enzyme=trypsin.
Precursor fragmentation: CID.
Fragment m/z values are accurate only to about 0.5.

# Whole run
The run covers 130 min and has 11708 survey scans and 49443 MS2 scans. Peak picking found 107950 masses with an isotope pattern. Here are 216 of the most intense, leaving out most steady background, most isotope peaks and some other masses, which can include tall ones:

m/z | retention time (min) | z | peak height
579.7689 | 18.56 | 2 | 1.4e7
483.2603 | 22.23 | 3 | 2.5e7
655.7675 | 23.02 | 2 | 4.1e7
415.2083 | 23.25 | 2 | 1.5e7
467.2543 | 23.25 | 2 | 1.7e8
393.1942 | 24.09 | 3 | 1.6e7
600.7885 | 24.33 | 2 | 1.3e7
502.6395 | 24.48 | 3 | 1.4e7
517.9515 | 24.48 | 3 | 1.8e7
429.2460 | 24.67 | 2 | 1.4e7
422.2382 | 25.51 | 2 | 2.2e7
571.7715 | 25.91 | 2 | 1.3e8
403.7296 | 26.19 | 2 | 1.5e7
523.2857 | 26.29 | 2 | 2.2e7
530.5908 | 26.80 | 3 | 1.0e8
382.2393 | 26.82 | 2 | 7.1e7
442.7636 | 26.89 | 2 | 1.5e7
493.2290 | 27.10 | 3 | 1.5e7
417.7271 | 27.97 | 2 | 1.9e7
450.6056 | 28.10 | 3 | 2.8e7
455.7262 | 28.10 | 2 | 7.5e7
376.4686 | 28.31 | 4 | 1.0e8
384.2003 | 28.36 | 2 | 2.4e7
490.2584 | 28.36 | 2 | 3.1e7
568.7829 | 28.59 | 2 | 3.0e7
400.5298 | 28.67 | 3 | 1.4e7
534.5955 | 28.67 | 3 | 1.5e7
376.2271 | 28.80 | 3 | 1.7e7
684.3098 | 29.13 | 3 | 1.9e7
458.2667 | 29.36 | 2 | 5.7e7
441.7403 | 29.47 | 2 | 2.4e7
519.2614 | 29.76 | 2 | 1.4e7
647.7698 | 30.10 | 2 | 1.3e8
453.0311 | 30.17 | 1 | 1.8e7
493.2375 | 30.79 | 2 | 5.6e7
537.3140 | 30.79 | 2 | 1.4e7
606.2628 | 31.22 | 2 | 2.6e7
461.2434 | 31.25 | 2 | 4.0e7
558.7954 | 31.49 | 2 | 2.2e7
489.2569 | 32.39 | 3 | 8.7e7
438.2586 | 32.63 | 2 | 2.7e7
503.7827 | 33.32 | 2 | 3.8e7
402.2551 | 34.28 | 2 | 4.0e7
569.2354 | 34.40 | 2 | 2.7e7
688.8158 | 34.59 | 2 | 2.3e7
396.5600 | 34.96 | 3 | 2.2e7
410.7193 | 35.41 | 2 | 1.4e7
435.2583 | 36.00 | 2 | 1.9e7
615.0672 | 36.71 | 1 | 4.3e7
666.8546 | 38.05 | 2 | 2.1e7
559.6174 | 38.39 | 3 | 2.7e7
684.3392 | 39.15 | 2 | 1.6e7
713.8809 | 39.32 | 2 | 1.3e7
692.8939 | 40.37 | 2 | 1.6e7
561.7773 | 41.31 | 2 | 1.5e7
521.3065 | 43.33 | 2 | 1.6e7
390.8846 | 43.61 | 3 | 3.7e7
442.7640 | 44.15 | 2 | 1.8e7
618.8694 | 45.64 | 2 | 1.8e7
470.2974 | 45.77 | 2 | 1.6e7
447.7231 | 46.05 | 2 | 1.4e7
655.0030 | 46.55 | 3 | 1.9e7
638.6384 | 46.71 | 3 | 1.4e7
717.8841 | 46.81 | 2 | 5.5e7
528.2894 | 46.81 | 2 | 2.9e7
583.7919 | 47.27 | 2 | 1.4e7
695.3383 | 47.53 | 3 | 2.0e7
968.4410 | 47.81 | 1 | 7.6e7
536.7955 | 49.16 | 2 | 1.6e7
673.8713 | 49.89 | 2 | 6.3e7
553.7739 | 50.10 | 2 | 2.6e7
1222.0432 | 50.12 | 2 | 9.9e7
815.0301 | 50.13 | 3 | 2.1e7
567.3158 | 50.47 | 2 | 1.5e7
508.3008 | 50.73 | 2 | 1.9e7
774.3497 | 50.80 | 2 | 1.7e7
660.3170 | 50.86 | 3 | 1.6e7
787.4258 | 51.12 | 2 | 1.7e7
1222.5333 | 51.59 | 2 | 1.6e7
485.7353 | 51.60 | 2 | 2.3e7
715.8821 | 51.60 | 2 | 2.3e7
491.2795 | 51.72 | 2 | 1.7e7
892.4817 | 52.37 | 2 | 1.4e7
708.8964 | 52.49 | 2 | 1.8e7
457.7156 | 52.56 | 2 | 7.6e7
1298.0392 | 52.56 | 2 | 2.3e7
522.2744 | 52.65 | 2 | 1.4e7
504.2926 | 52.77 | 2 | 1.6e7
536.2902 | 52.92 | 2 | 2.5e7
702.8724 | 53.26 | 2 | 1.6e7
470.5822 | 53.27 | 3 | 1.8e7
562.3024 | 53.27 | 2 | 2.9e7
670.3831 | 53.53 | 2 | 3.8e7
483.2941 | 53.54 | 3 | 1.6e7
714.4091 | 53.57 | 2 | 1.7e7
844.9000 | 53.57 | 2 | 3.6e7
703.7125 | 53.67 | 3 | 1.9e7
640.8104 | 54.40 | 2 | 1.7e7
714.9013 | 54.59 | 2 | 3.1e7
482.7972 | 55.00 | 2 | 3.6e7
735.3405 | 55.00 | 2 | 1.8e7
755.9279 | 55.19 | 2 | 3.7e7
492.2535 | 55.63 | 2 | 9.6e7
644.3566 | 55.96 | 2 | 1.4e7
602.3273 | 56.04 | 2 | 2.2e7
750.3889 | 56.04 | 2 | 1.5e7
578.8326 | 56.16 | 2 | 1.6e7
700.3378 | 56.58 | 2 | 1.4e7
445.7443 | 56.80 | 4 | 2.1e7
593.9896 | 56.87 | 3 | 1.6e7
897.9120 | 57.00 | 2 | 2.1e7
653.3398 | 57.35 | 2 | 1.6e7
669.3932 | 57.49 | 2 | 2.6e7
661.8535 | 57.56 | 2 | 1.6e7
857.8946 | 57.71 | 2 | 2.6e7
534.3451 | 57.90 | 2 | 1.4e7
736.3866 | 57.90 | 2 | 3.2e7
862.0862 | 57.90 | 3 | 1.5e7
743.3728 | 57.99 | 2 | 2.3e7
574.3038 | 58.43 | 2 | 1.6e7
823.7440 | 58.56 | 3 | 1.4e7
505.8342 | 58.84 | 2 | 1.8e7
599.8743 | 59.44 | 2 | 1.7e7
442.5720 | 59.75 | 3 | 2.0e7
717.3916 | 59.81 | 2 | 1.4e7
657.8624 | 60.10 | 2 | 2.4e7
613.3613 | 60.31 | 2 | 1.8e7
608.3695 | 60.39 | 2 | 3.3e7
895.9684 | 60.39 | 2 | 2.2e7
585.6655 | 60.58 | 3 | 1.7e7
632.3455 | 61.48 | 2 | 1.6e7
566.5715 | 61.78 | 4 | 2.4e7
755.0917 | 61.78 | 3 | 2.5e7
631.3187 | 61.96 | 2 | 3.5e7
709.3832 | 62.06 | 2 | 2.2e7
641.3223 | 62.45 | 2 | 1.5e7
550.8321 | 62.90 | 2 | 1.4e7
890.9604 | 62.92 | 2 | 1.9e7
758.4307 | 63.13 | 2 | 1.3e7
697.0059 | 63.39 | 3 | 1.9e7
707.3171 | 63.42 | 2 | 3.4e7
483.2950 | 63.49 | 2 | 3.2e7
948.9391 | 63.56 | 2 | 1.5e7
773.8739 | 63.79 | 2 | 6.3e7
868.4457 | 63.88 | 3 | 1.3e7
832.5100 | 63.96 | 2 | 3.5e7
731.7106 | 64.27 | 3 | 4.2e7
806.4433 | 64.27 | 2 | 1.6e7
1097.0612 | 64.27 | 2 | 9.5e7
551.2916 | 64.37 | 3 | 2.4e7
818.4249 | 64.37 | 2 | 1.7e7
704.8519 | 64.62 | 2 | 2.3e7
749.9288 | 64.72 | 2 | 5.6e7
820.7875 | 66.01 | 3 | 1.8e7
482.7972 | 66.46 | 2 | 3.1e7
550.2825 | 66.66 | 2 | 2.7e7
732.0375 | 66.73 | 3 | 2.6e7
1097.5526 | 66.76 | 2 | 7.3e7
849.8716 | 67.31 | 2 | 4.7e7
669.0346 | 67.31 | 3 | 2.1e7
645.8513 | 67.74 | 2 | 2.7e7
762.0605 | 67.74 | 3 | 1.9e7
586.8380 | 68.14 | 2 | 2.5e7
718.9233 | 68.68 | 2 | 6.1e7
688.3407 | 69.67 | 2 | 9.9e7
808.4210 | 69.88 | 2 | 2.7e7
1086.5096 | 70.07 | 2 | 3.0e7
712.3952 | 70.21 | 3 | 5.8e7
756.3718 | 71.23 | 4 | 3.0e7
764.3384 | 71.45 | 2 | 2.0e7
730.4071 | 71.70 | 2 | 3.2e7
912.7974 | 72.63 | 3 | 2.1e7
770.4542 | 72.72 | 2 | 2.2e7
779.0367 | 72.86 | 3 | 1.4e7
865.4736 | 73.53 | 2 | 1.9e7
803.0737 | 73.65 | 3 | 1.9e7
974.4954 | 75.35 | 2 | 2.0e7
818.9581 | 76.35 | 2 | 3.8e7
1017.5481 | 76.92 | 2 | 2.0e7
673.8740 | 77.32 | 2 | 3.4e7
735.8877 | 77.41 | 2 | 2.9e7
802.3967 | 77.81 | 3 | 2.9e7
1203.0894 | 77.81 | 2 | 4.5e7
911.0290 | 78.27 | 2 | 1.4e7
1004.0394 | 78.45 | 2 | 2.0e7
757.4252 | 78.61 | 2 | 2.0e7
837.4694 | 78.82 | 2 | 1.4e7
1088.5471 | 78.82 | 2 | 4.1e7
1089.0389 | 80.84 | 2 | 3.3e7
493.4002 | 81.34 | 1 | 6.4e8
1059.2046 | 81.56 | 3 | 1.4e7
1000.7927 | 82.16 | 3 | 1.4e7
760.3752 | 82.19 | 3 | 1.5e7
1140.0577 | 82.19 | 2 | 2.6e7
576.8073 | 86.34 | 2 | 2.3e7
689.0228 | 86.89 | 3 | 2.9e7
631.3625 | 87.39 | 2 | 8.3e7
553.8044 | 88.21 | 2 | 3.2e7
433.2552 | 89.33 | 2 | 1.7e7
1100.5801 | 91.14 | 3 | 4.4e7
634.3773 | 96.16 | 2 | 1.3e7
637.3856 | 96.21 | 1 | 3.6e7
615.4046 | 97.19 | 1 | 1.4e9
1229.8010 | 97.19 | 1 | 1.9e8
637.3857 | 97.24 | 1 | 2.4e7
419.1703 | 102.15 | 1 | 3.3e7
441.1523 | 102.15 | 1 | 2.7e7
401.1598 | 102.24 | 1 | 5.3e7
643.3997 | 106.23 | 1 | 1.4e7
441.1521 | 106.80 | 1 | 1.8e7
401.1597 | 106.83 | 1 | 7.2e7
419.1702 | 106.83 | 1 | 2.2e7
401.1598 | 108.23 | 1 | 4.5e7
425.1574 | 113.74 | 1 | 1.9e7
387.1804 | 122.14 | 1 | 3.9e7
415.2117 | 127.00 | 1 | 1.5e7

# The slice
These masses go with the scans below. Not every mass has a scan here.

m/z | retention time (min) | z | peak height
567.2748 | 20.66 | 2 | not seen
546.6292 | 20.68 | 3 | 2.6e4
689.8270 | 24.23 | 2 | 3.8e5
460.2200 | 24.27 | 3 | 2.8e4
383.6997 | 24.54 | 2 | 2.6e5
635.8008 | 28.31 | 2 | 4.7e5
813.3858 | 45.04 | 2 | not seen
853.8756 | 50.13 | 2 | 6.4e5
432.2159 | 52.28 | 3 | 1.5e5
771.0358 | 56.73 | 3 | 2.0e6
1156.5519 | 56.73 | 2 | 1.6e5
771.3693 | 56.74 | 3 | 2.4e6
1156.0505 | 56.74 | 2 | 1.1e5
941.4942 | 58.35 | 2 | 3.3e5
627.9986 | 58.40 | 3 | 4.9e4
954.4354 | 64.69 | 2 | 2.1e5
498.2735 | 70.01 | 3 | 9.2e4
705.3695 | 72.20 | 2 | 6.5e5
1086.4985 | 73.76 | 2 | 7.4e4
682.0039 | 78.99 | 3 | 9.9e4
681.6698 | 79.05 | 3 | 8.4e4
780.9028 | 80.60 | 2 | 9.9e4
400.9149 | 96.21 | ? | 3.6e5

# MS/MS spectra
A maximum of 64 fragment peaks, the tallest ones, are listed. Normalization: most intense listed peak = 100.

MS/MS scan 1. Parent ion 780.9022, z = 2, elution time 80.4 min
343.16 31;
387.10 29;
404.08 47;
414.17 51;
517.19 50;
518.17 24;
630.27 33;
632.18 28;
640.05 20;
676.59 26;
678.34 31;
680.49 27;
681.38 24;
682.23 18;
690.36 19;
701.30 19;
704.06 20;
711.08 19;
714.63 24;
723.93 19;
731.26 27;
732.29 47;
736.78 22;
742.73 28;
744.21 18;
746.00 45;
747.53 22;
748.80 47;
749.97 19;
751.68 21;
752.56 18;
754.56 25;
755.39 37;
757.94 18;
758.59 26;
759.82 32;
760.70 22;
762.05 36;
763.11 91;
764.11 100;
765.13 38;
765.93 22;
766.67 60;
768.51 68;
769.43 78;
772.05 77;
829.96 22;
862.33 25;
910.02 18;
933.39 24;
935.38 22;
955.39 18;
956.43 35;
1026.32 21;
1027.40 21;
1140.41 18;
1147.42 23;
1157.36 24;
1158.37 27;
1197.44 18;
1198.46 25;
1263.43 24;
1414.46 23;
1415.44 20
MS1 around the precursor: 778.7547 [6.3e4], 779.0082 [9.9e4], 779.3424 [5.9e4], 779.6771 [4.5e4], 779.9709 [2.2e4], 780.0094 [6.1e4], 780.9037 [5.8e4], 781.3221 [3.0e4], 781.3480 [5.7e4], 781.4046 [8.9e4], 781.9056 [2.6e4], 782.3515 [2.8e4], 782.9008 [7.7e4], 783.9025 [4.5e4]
Match: SYITYAMTLLQEK
Match confidence: 99%
Assigned peaks:
| m/z | ion |
|---|---|
| 772.05 | p-H2O++ |
| 517.19 | y4+ |
| 404.08 | y3+ |
| 630.27 | y5+ |
| 387.10 | y3-NH3+ |
| 731.26 | y6+ |
| 862.33 | y7+ |
| 933.39 | y8+ |
| 1157.36 | b10+ |
| 1414.46 | b12+ |
| 1026.32 | b9-H2O+ |
| 1415.44 | b12+ 13C |
| 1197.44 | y10+ |

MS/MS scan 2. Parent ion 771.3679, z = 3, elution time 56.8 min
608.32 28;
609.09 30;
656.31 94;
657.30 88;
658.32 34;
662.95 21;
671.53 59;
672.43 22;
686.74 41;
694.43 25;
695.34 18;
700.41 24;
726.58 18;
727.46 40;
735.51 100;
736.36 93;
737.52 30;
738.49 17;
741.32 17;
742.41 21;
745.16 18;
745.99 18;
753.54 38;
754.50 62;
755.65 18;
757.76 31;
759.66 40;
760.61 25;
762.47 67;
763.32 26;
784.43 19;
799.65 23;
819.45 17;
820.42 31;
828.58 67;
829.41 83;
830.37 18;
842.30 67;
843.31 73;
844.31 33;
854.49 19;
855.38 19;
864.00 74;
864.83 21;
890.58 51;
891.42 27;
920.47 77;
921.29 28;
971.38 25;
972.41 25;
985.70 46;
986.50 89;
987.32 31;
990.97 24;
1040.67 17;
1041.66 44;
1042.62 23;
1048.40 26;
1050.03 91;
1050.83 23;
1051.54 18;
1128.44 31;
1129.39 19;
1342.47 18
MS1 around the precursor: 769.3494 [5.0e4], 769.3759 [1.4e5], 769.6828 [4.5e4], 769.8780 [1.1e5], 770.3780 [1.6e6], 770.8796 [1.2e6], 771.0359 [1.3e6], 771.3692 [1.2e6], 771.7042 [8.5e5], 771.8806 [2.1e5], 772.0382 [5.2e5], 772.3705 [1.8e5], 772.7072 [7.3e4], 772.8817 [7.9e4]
Match: no confident match

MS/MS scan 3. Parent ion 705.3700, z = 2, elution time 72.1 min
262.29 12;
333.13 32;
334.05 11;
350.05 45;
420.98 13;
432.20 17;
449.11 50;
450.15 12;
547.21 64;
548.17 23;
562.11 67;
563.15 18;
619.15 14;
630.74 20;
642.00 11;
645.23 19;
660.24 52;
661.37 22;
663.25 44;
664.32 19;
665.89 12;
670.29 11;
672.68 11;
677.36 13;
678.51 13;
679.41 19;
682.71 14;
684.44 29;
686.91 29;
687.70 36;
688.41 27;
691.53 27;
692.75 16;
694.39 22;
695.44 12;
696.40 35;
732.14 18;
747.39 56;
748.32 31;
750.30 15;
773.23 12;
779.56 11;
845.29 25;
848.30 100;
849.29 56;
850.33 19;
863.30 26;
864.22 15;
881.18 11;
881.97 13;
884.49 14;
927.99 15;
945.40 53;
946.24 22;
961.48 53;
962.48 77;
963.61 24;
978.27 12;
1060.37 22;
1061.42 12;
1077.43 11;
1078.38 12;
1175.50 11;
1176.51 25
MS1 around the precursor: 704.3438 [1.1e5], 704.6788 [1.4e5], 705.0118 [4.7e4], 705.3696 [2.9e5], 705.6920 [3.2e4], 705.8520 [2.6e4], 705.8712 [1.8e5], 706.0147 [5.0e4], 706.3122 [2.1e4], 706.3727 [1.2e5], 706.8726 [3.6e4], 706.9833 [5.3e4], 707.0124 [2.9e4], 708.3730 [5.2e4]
Match: AYDVITSLDVWK
Match confidence: 99%
Assigned peaks:
| m/z | ion |
|---|---|
| 848.30 | y7+ |
| 562.11 | b5+ |
| 547.21 | y4+ |
| 747.39 | y6+ |
| 849.29 | y7+ 13C |
| 961.48 | y8+ |
| 660.24 | y5+ |
| 449.11 | b4+ |
| 350.05 | b3+ |
| 663.25 | b6+ |
| 696.40 | p-H2O++ |
| 333.13 | y2+ |
| 748.32 | y6+ 13C |
| 863.30 | b8+ |
| 845.29 | b8-H2O+ |
| 548.17 | y4+ 13C |
| 661.37 | y5+ 13C |
| 664.32 | b6+ 13C |
| 645.23 | b6-H2O+ |
| 563.15 | b5+ 13C |
| 432.20 | y3+ |
| 864.22 | b8+ 13C |
| 750.30 | b7+ |
| 450.15 | b4+ 13C |
| 978.27 | b9+ |
| 1077.43 | b10+ |
| 1175.50 | y10+ |

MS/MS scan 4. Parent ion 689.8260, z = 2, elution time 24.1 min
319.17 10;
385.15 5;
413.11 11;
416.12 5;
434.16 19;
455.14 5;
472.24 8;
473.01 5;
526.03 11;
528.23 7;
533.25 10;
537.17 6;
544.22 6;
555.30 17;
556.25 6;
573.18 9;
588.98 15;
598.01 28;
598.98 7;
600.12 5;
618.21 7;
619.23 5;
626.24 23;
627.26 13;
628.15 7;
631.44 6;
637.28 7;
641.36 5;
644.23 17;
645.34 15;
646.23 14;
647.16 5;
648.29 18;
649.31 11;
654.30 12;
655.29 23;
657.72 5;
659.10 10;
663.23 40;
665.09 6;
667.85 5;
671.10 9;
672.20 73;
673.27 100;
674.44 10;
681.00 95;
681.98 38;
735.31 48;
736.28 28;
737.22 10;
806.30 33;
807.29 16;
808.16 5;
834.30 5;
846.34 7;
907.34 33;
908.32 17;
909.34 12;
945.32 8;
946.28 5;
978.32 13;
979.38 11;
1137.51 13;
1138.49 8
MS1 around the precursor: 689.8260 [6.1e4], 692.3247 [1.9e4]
Match: LASEATASDVDSGR
Match confidence: 99%
Assigned peaks:
| m/z | ion |
|---|---|
| 681.00 | p-H2O++ |
| 735.31 | y7+ |
| 806.30 | y8+ |
| 907.34 | y9+ |
| 736.28 | y7+ 13C |
| 626.24 | b7-H2O+ |
| 434.16 | y4+ |
| 648.29 | y6+ |
| 555.30 | b6-H2O+ |
| 908.32 | y9+ 13C |
| 644.23 | b7+ |
| 807.29 | y8+ 13C |
| 978.32 | y10+ |
| 533.25 | y5+ |
| 319.17 | y3+ |
| 573.18 | b6+ |
| 945.32 | b10+ |
| 472.24 | b5+ |
| 846.34 | b9+ |
| 455.14 | b5-NH3+ |
| 946.28 | b10+ 13C |
| 416.12 | y4-H2O+ |

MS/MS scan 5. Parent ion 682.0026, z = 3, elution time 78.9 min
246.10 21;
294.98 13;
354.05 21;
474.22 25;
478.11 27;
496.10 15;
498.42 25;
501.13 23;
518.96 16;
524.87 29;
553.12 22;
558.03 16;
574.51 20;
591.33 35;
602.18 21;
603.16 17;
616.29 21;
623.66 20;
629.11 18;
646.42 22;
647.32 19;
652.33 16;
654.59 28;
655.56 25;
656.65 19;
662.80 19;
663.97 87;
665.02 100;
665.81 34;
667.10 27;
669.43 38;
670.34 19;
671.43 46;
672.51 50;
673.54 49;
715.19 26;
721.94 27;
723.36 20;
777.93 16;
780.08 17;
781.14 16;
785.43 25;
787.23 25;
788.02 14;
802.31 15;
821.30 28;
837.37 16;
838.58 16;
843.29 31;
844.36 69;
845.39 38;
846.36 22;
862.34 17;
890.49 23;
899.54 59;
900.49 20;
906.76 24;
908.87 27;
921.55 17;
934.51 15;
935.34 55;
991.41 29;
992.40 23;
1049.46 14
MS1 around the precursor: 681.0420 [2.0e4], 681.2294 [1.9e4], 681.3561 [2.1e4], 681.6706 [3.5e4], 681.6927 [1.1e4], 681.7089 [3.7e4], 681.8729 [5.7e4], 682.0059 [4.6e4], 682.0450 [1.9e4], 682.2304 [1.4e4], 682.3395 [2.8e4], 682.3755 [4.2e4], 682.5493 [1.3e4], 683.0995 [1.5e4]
Match: HDVADEASAVWFLQDLAR as its M+1 isotope
Match confidence: 99%
Assigned peaks:
| m/z | ion |
|---|---|
| 665.02 | b12++ |
| 899.54 | b16++ |
| 935.34 | b17++ |
| 591.33 | b11++ |
| 843.29 | b15++ |
| 524.87 | y8++ |
| 667.10 | b6+ |
| 715.19 | y6+ |
| 474.22 | y4+ |
| 498.42 | b10++ |
| 785.43 | b14++ |
| 602.18 | y5+ |
| 246.10 | y2+ |
| 574.51 | y9++ |
| 862.34 | y7+ |

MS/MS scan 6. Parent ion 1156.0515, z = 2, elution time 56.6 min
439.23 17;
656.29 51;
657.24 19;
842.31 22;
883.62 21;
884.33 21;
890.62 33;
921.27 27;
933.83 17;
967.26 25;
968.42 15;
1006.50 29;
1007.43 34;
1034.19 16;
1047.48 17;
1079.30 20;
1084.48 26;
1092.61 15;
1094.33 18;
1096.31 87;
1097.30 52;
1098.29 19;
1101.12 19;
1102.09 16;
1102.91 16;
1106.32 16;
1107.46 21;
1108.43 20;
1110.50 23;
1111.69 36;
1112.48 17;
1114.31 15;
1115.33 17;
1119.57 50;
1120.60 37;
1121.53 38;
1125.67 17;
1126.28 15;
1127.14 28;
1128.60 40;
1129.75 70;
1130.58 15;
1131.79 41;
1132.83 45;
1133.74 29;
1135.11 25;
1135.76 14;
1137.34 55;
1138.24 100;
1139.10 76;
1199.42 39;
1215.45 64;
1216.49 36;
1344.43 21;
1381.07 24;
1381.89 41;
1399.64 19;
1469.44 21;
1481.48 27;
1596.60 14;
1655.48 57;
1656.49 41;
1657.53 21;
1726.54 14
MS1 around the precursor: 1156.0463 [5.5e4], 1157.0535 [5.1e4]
Match: VNQMIEDHEPFEGEPLLDAK
Match confidence: 90%
Assigned peaks:
| m/z | ion |
|---|---|
| 1096.31 | b9+ |
| 1215.45 | y11+ |
| 1655.48 | b14+ |
| 1097.30 | b9+ 13C |
| 656.29 | y6+ |
| 1656.49 | b14+ 13C |
| 1216.49 | y11+ 13C |
| 1481.48 | y13+ |
| 967.26 | b8+ |
| 842.31 | y8+ |
| 1344.43 | y12+ |
| 1469.44 | b12+ |
| 1079.30 | b9-NH3+ |
| 657.24 | y6+ 13C |
| 1047.48 | b18++ |
| 1106.32 | y19++ |
| 968.42 | b8+ 13C |
| 1596.60 | y14+ |

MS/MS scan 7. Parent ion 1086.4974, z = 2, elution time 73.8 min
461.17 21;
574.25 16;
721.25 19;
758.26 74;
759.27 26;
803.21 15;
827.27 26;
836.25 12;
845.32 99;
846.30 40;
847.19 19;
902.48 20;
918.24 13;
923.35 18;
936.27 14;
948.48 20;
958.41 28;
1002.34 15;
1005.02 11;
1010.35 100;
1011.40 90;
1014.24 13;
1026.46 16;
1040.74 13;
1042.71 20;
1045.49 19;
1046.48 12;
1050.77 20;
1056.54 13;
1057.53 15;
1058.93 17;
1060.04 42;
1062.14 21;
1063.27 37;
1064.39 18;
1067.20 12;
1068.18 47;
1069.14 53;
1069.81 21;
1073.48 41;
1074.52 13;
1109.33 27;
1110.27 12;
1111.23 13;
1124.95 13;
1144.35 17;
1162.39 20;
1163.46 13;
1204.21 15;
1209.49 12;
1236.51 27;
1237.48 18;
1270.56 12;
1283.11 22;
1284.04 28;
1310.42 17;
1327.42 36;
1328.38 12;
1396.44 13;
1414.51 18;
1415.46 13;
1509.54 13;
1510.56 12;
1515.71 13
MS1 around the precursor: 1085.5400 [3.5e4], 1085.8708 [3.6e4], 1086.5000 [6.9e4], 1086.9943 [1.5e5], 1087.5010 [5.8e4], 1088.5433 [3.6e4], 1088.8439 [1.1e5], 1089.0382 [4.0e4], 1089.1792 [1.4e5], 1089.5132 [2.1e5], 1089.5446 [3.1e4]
Match: EFGDVDC[+57.0215]LYDLSPQDLASK
Match confidence: 90%
Assigned peaks:
| m/z | ion |
|---|---|
| 845.32 | y8+ |
| 758.26 | y7+ |
| 1073.48 | y10+ |
| 846.30 | y8+ 13C |
| 1327.42 | b11+ |
| 958.41 | y9+ |
| 1236.51 | y11+ |
| 759.27 | y7+ 13C |
| 948.48 | y17++ |
| 1414.51 | b12+ |
| 1237.48 | y11+ 13C |
| 936.27 | b8+ |
| 1509.54 | y13+ |
| 1396.44 | b12-H2O+ |
| 1415.46 | b12+ 13C |
| 1074.52 | y10+ 13C |
| 918.24 | b8-H2O+ |
| 1328.38 | b11+ 13C |
| 1510.56 | y13+ 13C |

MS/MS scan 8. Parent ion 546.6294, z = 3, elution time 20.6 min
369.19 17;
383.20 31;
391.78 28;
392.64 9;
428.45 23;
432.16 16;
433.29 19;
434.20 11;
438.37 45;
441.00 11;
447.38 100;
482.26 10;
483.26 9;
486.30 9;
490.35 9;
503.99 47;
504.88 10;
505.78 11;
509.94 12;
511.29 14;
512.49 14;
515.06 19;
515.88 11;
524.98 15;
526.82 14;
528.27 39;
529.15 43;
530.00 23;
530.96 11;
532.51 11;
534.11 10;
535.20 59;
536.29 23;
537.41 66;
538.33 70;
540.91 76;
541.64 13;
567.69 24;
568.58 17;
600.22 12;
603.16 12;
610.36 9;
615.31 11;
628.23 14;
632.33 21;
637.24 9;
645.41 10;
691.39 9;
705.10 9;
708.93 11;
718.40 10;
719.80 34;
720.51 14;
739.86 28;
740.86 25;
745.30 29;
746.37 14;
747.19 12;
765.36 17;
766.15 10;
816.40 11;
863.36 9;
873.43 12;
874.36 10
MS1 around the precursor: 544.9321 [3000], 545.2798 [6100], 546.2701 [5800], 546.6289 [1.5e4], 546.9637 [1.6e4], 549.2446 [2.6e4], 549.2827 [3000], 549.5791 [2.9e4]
Match: RAEALSHQLQATQGK
Match confidence: 99%
Assigned peaks:
| m/z | ion |
|---|---|
| 447.38 | b8++ |
| 540.91 | p-H2O+++ |
| 503.99 | b9++ or y5+ |
| 438.37 | b8-H2O++ |
| 383.20 | b7++ |
| 745.30 | y7+ |
| 632.33 | y6+ |
| 433.29 | y4+ |
| 765.36 | b7+ |
| 628.23 | b6+ |
| 873.43 | y8+ |
| 505.78 | y9++ |

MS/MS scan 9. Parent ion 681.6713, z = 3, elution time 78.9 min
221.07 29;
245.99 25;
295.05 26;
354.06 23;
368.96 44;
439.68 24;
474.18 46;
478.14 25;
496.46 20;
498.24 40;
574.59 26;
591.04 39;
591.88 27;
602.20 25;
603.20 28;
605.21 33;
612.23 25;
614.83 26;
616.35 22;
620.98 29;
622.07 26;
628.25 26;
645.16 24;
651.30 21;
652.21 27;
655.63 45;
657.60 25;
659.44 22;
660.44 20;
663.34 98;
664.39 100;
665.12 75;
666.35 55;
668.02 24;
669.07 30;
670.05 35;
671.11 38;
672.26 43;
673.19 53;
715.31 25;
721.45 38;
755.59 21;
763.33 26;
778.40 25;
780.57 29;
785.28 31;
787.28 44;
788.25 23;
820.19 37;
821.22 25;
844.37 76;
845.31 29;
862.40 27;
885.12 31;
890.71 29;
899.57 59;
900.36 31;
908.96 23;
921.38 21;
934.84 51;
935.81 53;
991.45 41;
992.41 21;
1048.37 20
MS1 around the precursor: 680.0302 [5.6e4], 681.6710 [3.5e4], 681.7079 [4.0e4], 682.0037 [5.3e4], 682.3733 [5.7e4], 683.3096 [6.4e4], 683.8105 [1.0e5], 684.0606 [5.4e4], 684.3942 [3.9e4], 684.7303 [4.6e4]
Match: HDVADEASAVWFLQDLAR
Match confidence: 90%
Assigned peaks:
| m/z | ion |
|---|---|
| 665.12 | b12++ |
| 899.57 | b16++ |
| 934.84 | b17++ |
| 474.18 | y4+ |
| 498.24 | b10++ |
| 721.45 | b13++ |
| 785.28 | b14++ |
| 862.40 | y7+ |
| 574.59 | y9++ |
| 245.99 | y2+ |
| 715.31 | y6+ |
| 602.20 | y5+ |
| 439.68 | b9-H2O++ |
| 1048.37 | y8+ |

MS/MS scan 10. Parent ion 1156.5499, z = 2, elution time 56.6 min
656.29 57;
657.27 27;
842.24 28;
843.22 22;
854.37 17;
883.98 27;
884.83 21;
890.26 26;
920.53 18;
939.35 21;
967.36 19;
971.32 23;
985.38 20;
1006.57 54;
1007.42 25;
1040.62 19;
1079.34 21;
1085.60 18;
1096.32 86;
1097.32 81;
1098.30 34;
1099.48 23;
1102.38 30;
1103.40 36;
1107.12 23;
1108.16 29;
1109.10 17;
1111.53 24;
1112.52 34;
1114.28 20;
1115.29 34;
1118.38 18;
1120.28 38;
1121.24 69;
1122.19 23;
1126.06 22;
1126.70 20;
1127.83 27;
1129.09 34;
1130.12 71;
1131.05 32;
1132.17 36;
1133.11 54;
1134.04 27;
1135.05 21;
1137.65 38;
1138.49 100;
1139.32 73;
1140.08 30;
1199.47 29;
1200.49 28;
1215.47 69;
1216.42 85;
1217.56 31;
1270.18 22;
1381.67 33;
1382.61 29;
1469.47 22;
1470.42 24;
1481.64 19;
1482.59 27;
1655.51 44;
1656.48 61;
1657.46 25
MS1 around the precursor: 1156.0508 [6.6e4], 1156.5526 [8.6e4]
Match: VNQMIEDHEPFEGEPLLDAK as its M+1 isotope
Match confidence: 90%
Assigned peaks:
| m/z | ion |
|---|---|
| 1096.32 | b9+ |
| 1215.47 | y11+ |
| 656.29 | y6+ |
| 1655.51 | b14+ |
| 842.24 | y8+ |
| 657.27 | y6+ 13C |
| 1470.42 | b12+ 13C |
| 971.32 | y9+ |
| 1469.47 | b12+ |
| 1079.34 | b9-NH3+ |
| 939.35 | a8+ |
| 985.38 | y17++ |
| 967.36 | b8+ |
| 1481.64 | y13+ |
| 1118.38 | y10+ |

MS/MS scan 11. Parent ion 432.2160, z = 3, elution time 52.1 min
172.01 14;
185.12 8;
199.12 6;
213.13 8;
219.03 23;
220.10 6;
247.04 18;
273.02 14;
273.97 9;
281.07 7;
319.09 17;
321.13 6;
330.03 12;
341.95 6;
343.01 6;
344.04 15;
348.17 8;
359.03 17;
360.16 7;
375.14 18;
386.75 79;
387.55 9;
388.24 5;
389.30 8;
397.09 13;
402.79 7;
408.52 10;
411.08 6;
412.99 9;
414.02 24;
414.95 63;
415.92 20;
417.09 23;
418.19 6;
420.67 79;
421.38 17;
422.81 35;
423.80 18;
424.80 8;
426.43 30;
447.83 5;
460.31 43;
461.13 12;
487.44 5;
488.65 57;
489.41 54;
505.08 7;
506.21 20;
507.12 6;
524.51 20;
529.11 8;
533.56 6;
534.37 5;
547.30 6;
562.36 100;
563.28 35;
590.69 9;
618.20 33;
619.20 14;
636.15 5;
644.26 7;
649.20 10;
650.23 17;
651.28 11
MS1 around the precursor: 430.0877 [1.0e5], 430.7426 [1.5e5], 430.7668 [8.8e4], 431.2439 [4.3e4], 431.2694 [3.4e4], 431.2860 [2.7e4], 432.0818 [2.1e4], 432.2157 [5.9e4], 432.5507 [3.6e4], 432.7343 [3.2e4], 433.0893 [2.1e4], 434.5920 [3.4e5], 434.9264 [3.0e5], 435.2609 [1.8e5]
Match: GNFGFIHFAER
Match confidence: 98%
Assigned peaks:
| m/z | ion |
|---|---|
| 562.36 | y9++ |
| 386.75 | y6++ |
| 488.65 | y8++ |
| 460.31 | y7++ |
| 426.43 | p-H2O+++ |
| 375.14 | y3+ |
| 319.09 | b3+ |
| 172.01 | b2+ |
| 330.03 | y5++ |

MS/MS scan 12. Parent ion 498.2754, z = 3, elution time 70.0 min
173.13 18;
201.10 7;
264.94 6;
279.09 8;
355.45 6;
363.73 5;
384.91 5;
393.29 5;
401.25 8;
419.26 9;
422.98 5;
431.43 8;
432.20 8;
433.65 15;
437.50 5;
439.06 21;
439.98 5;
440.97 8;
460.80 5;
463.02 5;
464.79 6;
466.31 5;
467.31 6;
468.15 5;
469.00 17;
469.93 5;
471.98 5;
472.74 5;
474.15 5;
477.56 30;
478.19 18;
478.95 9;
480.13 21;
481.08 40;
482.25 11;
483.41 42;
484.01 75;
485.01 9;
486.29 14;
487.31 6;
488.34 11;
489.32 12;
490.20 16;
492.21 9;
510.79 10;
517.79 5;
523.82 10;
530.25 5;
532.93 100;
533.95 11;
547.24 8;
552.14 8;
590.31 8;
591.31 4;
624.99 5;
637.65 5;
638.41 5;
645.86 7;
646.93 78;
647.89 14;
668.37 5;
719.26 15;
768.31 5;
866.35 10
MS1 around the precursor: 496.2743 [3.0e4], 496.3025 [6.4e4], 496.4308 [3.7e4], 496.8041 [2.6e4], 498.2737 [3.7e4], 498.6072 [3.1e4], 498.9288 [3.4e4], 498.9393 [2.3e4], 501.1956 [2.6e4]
Match: unidentified

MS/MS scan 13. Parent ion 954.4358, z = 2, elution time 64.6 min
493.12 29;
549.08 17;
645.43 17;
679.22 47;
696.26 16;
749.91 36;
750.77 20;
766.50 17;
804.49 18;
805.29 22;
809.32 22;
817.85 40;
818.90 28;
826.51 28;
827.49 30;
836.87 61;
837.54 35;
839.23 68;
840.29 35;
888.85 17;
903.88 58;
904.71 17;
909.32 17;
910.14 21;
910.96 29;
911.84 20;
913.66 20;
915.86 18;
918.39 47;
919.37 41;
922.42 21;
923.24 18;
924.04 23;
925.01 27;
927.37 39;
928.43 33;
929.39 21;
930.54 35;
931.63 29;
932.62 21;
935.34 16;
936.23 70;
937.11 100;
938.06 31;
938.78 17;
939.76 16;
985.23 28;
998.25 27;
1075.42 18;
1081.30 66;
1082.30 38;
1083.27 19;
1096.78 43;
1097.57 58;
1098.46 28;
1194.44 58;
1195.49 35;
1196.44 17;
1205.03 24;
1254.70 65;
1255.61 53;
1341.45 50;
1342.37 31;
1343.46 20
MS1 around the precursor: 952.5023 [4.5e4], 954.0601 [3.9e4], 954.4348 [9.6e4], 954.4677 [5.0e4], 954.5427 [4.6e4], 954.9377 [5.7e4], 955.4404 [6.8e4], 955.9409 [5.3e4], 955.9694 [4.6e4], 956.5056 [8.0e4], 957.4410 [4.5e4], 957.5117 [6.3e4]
Match: SPDGPIFLEIC[+57.0215]GEASC[+57.0215]R
Match confidence: 99%
Assigned peaks:
| m/z | ion |
|---|---|
| 839.23 | y7+ |
| 1081.30 | y9+ |
| 1194.44 | y10+ |
| 1341.45 | y11+ |
| 679.22 | y6+ |
| 1082.30 | y9+ 13C |
| 840.29 | y7+ 13C |
| 1195.49 | y10+ 13C |
| 1342.37 | y11+ 13C |
| 827.49 | b8+ |
| 493.12 | y4+ |
| 910.96 | y16++ |
| 809.32 | b8-H2O+ |
| 935.34 | y8-NH3+ |
| 696.26 | b7-H2O+ |

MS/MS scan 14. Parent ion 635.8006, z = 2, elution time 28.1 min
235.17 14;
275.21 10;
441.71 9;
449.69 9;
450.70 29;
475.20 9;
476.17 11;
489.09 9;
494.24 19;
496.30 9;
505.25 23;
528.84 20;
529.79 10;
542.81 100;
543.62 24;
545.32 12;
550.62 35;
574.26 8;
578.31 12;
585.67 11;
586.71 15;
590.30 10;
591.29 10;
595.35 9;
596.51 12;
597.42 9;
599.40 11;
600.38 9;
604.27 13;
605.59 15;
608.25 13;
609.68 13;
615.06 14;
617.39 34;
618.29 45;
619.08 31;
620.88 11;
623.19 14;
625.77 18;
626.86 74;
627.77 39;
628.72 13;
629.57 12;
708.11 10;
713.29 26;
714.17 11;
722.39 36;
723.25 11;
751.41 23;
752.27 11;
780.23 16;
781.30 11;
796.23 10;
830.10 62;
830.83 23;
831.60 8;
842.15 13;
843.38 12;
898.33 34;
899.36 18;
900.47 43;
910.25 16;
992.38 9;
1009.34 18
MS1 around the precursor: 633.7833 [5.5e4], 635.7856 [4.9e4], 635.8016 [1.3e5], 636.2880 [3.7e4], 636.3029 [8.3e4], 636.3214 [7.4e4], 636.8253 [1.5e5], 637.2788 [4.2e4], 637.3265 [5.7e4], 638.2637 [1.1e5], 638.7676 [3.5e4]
Match: GEGEFFEAEKK
Match confidence: 80%
Assigned peaks:
| m/z | ion |
|---|---|
| 542.81 | y9++ |
| 626.86 | p-H2O++ |
| 898.33 | y7+ |
| 751.41 | y6+ |
| 899.36 | y7+ 13C |
| 604.27 | y5+ |
| 752.27 | y6+ 13C |
| 275.21 | y2+ |
| 796.23 | b7+ |
| 475.20 | y4+ |
| 449.69 | y7++ |

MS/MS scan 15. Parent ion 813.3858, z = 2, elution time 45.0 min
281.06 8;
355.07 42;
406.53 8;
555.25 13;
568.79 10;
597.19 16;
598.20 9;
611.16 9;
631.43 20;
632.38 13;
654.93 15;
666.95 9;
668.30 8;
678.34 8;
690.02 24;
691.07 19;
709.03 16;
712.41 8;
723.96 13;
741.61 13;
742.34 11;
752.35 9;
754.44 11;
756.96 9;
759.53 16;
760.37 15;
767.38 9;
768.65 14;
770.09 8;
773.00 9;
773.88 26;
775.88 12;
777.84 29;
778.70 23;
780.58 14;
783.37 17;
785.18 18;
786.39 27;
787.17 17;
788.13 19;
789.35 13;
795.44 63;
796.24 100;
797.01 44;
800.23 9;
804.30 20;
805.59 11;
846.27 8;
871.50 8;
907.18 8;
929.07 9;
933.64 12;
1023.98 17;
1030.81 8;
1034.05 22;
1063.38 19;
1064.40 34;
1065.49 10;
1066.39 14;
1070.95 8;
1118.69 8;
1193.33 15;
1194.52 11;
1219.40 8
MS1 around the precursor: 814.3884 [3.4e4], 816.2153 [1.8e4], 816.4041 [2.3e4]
Match: YLGVSNGNMQ[+0.9840]EGSLR
Match confidence: 15%
Other contenders: YLGVSN[+0.9840]GNMQEGSLR (confidence 15%); EAVESDSSEMKTRR as its M+1 isotope (confidence 10%); YLGVSNGN[+0.9840]MQEGSLR (confidence 5%)
Assigned peaks (first sequence):
| m/z | ion |
|---|---|
| 690.02 | y6+ |
| 804.30 | p-H2O++ |
| 788.13 | b8-NH3+ |
| 597.19 | y11++ |
| 1193.33 | y11+ |
| 1194.52 | y11+ 13C |

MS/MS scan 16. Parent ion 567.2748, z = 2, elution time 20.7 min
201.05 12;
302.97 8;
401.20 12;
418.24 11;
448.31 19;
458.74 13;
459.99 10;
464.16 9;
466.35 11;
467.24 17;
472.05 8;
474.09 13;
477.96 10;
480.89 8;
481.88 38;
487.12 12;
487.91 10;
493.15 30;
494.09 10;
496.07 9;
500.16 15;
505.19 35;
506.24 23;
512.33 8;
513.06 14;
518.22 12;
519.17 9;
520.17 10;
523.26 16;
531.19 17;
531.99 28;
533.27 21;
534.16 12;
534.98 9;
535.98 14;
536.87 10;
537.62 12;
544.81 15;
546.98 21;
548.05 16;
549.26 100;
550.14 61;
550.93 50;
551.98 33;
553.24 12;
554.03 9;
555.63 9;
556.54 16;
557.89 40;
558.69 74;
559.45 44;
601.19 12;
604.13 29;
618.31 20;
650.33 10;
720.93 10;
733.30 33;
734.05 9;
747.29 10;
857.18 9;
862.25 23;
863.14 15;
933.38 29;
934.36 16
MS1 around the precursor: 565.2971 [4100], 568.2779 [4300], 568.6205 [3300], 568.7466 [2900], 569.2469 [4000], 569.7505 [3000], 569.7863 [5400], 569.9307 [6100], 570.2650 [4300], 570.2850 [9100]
Match: VTAEEADGSVR
Match confidence: 99%
Assigned peaks:
| m/z | ion |
|---|---|
| 558.69 | p-H2O++ |
| 733.30 | y7+ |
| 933.38 | y9+ |
| 604.13 | y6+ |
| 862.25 | y8+ |
| 533.27 | y5+ |
| 467.24 | y9++ |
| 934.36 | y9+ 13C |
| 863.14 | y8+ 13C |
| 201.05 | b2+ |
| 601.19 | b6+ |
| 401.20 | b4+ |
| 418.24 | y4+ |

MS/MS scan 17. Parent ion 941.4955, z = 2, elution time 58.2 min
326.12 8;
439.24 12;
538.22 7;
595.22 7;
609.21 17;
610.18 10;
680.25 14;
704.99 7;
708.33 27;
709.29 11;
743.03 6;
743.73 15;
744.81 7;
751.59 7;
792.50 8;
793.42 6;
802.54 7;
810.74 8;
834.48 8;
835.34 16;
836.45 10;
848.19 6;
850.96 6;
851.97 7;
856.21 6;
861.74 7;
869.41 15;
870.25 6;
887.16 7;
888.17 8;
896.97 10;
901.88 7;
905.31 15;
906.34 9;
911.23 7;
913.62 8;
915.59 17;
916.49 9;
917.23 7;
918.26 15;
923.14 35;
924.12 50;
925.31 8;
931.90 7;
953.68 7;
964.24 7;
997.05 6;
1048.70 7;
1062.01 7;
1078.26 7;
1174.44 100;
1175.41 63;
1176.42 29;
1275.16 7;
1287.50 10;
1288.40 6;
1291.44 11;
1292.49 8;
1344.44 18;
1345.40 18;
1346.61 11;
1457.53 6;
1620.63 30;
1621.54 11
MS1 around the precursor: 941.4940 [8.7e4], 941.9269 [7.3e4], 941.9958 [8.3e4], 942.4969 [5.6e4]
Match: VPVELGLPLESEQSQEK
Match confidence: 90%
Assigned peaks:
| m/z | ion |
|---|---|
| 1174.44 | y10+ |
| 1175.41 | y10+ 13C |
| 708.33 | b7+ |
| 1344.44 | y12+ |
| 1345.40 | y12+ 13C |
| 835.34 | y7+ |
| 918.26 | b9+ |
| 680.25 | a7+ |
| 709.29 | b7+ 13C |
| 1287.50 | y11+ |
| 836.45 | y7+ 13C |
| 964.24 | y8+ |
| 595.22 | b6+ |
| 538.22 | b5+ |
| 1288.40 | y11+ 13C |
| 1457.53 | y13+ |

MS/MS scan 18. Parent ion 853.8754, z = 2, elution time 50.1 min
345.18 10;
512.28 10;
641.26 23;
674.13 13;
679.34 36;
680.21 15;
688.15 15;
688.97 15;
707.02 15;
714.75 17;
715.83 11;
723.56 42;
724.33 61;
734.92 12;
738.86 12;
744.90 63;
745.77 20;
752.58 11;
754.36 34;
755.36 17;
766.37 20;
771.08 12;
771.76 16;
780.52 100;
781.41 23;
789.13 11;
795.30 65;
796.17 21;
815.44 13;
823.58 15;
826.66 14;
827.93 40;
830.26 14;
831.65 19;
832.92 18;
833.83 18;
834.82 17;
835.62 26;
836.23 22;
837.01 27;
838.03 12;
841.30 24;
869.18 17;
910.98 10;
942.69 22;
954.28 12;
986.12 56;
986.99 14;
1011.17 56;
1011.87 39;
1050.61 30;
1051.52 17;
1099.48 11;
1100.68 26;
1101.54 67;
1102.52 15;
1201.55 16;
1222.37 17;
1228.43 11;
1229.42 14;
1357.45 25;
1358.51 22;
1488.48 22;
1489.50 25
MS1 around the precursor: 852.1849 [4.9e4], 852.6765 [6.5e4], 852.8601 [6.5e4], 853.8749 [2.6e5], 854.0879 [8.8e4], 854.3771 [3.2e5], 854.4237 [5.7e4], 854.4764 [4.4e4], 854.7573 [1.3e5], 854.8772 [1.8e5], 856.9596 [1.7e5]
Match: IRIEEIDDDEEMAE
Match confidence: 99%
Assigned peaks:
| m/z | ion |
|---|---|
| 780.52 | b13++ |
| 744.90 | b12++ |
| 679.34 | b11++ |
| 754.36 | b6+ |
| 1357.45 | b11+ |
| 641.26 | b5+ |
| 1358.51 | b11+ 13C |
| 1488.48 | b12+ |
| 755.36 | b6+ 13C |
| 1228.43 | b10+ |
| 1099.48 | b9+ |
| 512.28 | b4+ |

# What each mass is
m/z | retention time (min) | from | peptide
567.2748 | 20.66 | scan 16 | VTAEEADGSVR
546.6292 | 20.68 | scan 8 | RAEALSHQLQATQGK
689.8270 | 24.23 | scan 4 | LASEATASDVDSGR
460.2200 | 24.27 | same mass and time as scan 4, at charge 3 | LASEATASDVDSGR
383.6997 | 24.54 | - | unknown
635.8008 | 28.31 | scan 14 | GEGEFFEAEKK (uncertain)
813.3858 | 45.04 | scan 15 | YLGVSNGNMQ[+0.9840]EGSLR (only a guess)
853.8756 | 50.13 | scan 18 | IRIEEIDDDEEMAE
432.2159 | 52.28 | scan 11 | GNFGFIHFAER
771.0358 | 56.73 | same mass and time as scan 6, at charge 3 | VNQMIEDHEPFEGEPLLDAK
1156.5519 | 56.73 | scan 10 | VNQMIEDHEPFEGEPLLDAK as its M+1 isotope
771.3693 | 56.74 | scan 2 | unknown
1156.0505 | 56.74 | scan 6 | VNQMIEDHEPFEGEPLLDAK
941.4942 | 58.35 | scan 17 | VPVELGLPLESEQSQEK
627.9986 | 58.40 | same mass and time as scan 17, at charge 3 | VPVELGLPLESEQSQEK
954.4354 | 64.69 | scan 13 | SPDGPIFLEIC[+57.0215]GEASC[+57.0215]R
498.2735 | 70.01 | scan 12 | unknown
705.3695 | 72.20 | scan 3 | AYDVITSLDVWK
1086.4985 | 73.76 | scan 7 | EFGDVDC[+57.0215]LYDLSPQDLASK
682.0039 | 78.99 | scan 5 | HDVADEASAVWFLQDLAR as its M+1 isotope
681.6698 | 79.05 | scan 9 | HDVADEASAVWFLQDLAR
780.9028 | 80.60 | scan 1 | SYITYAMTLLQEK
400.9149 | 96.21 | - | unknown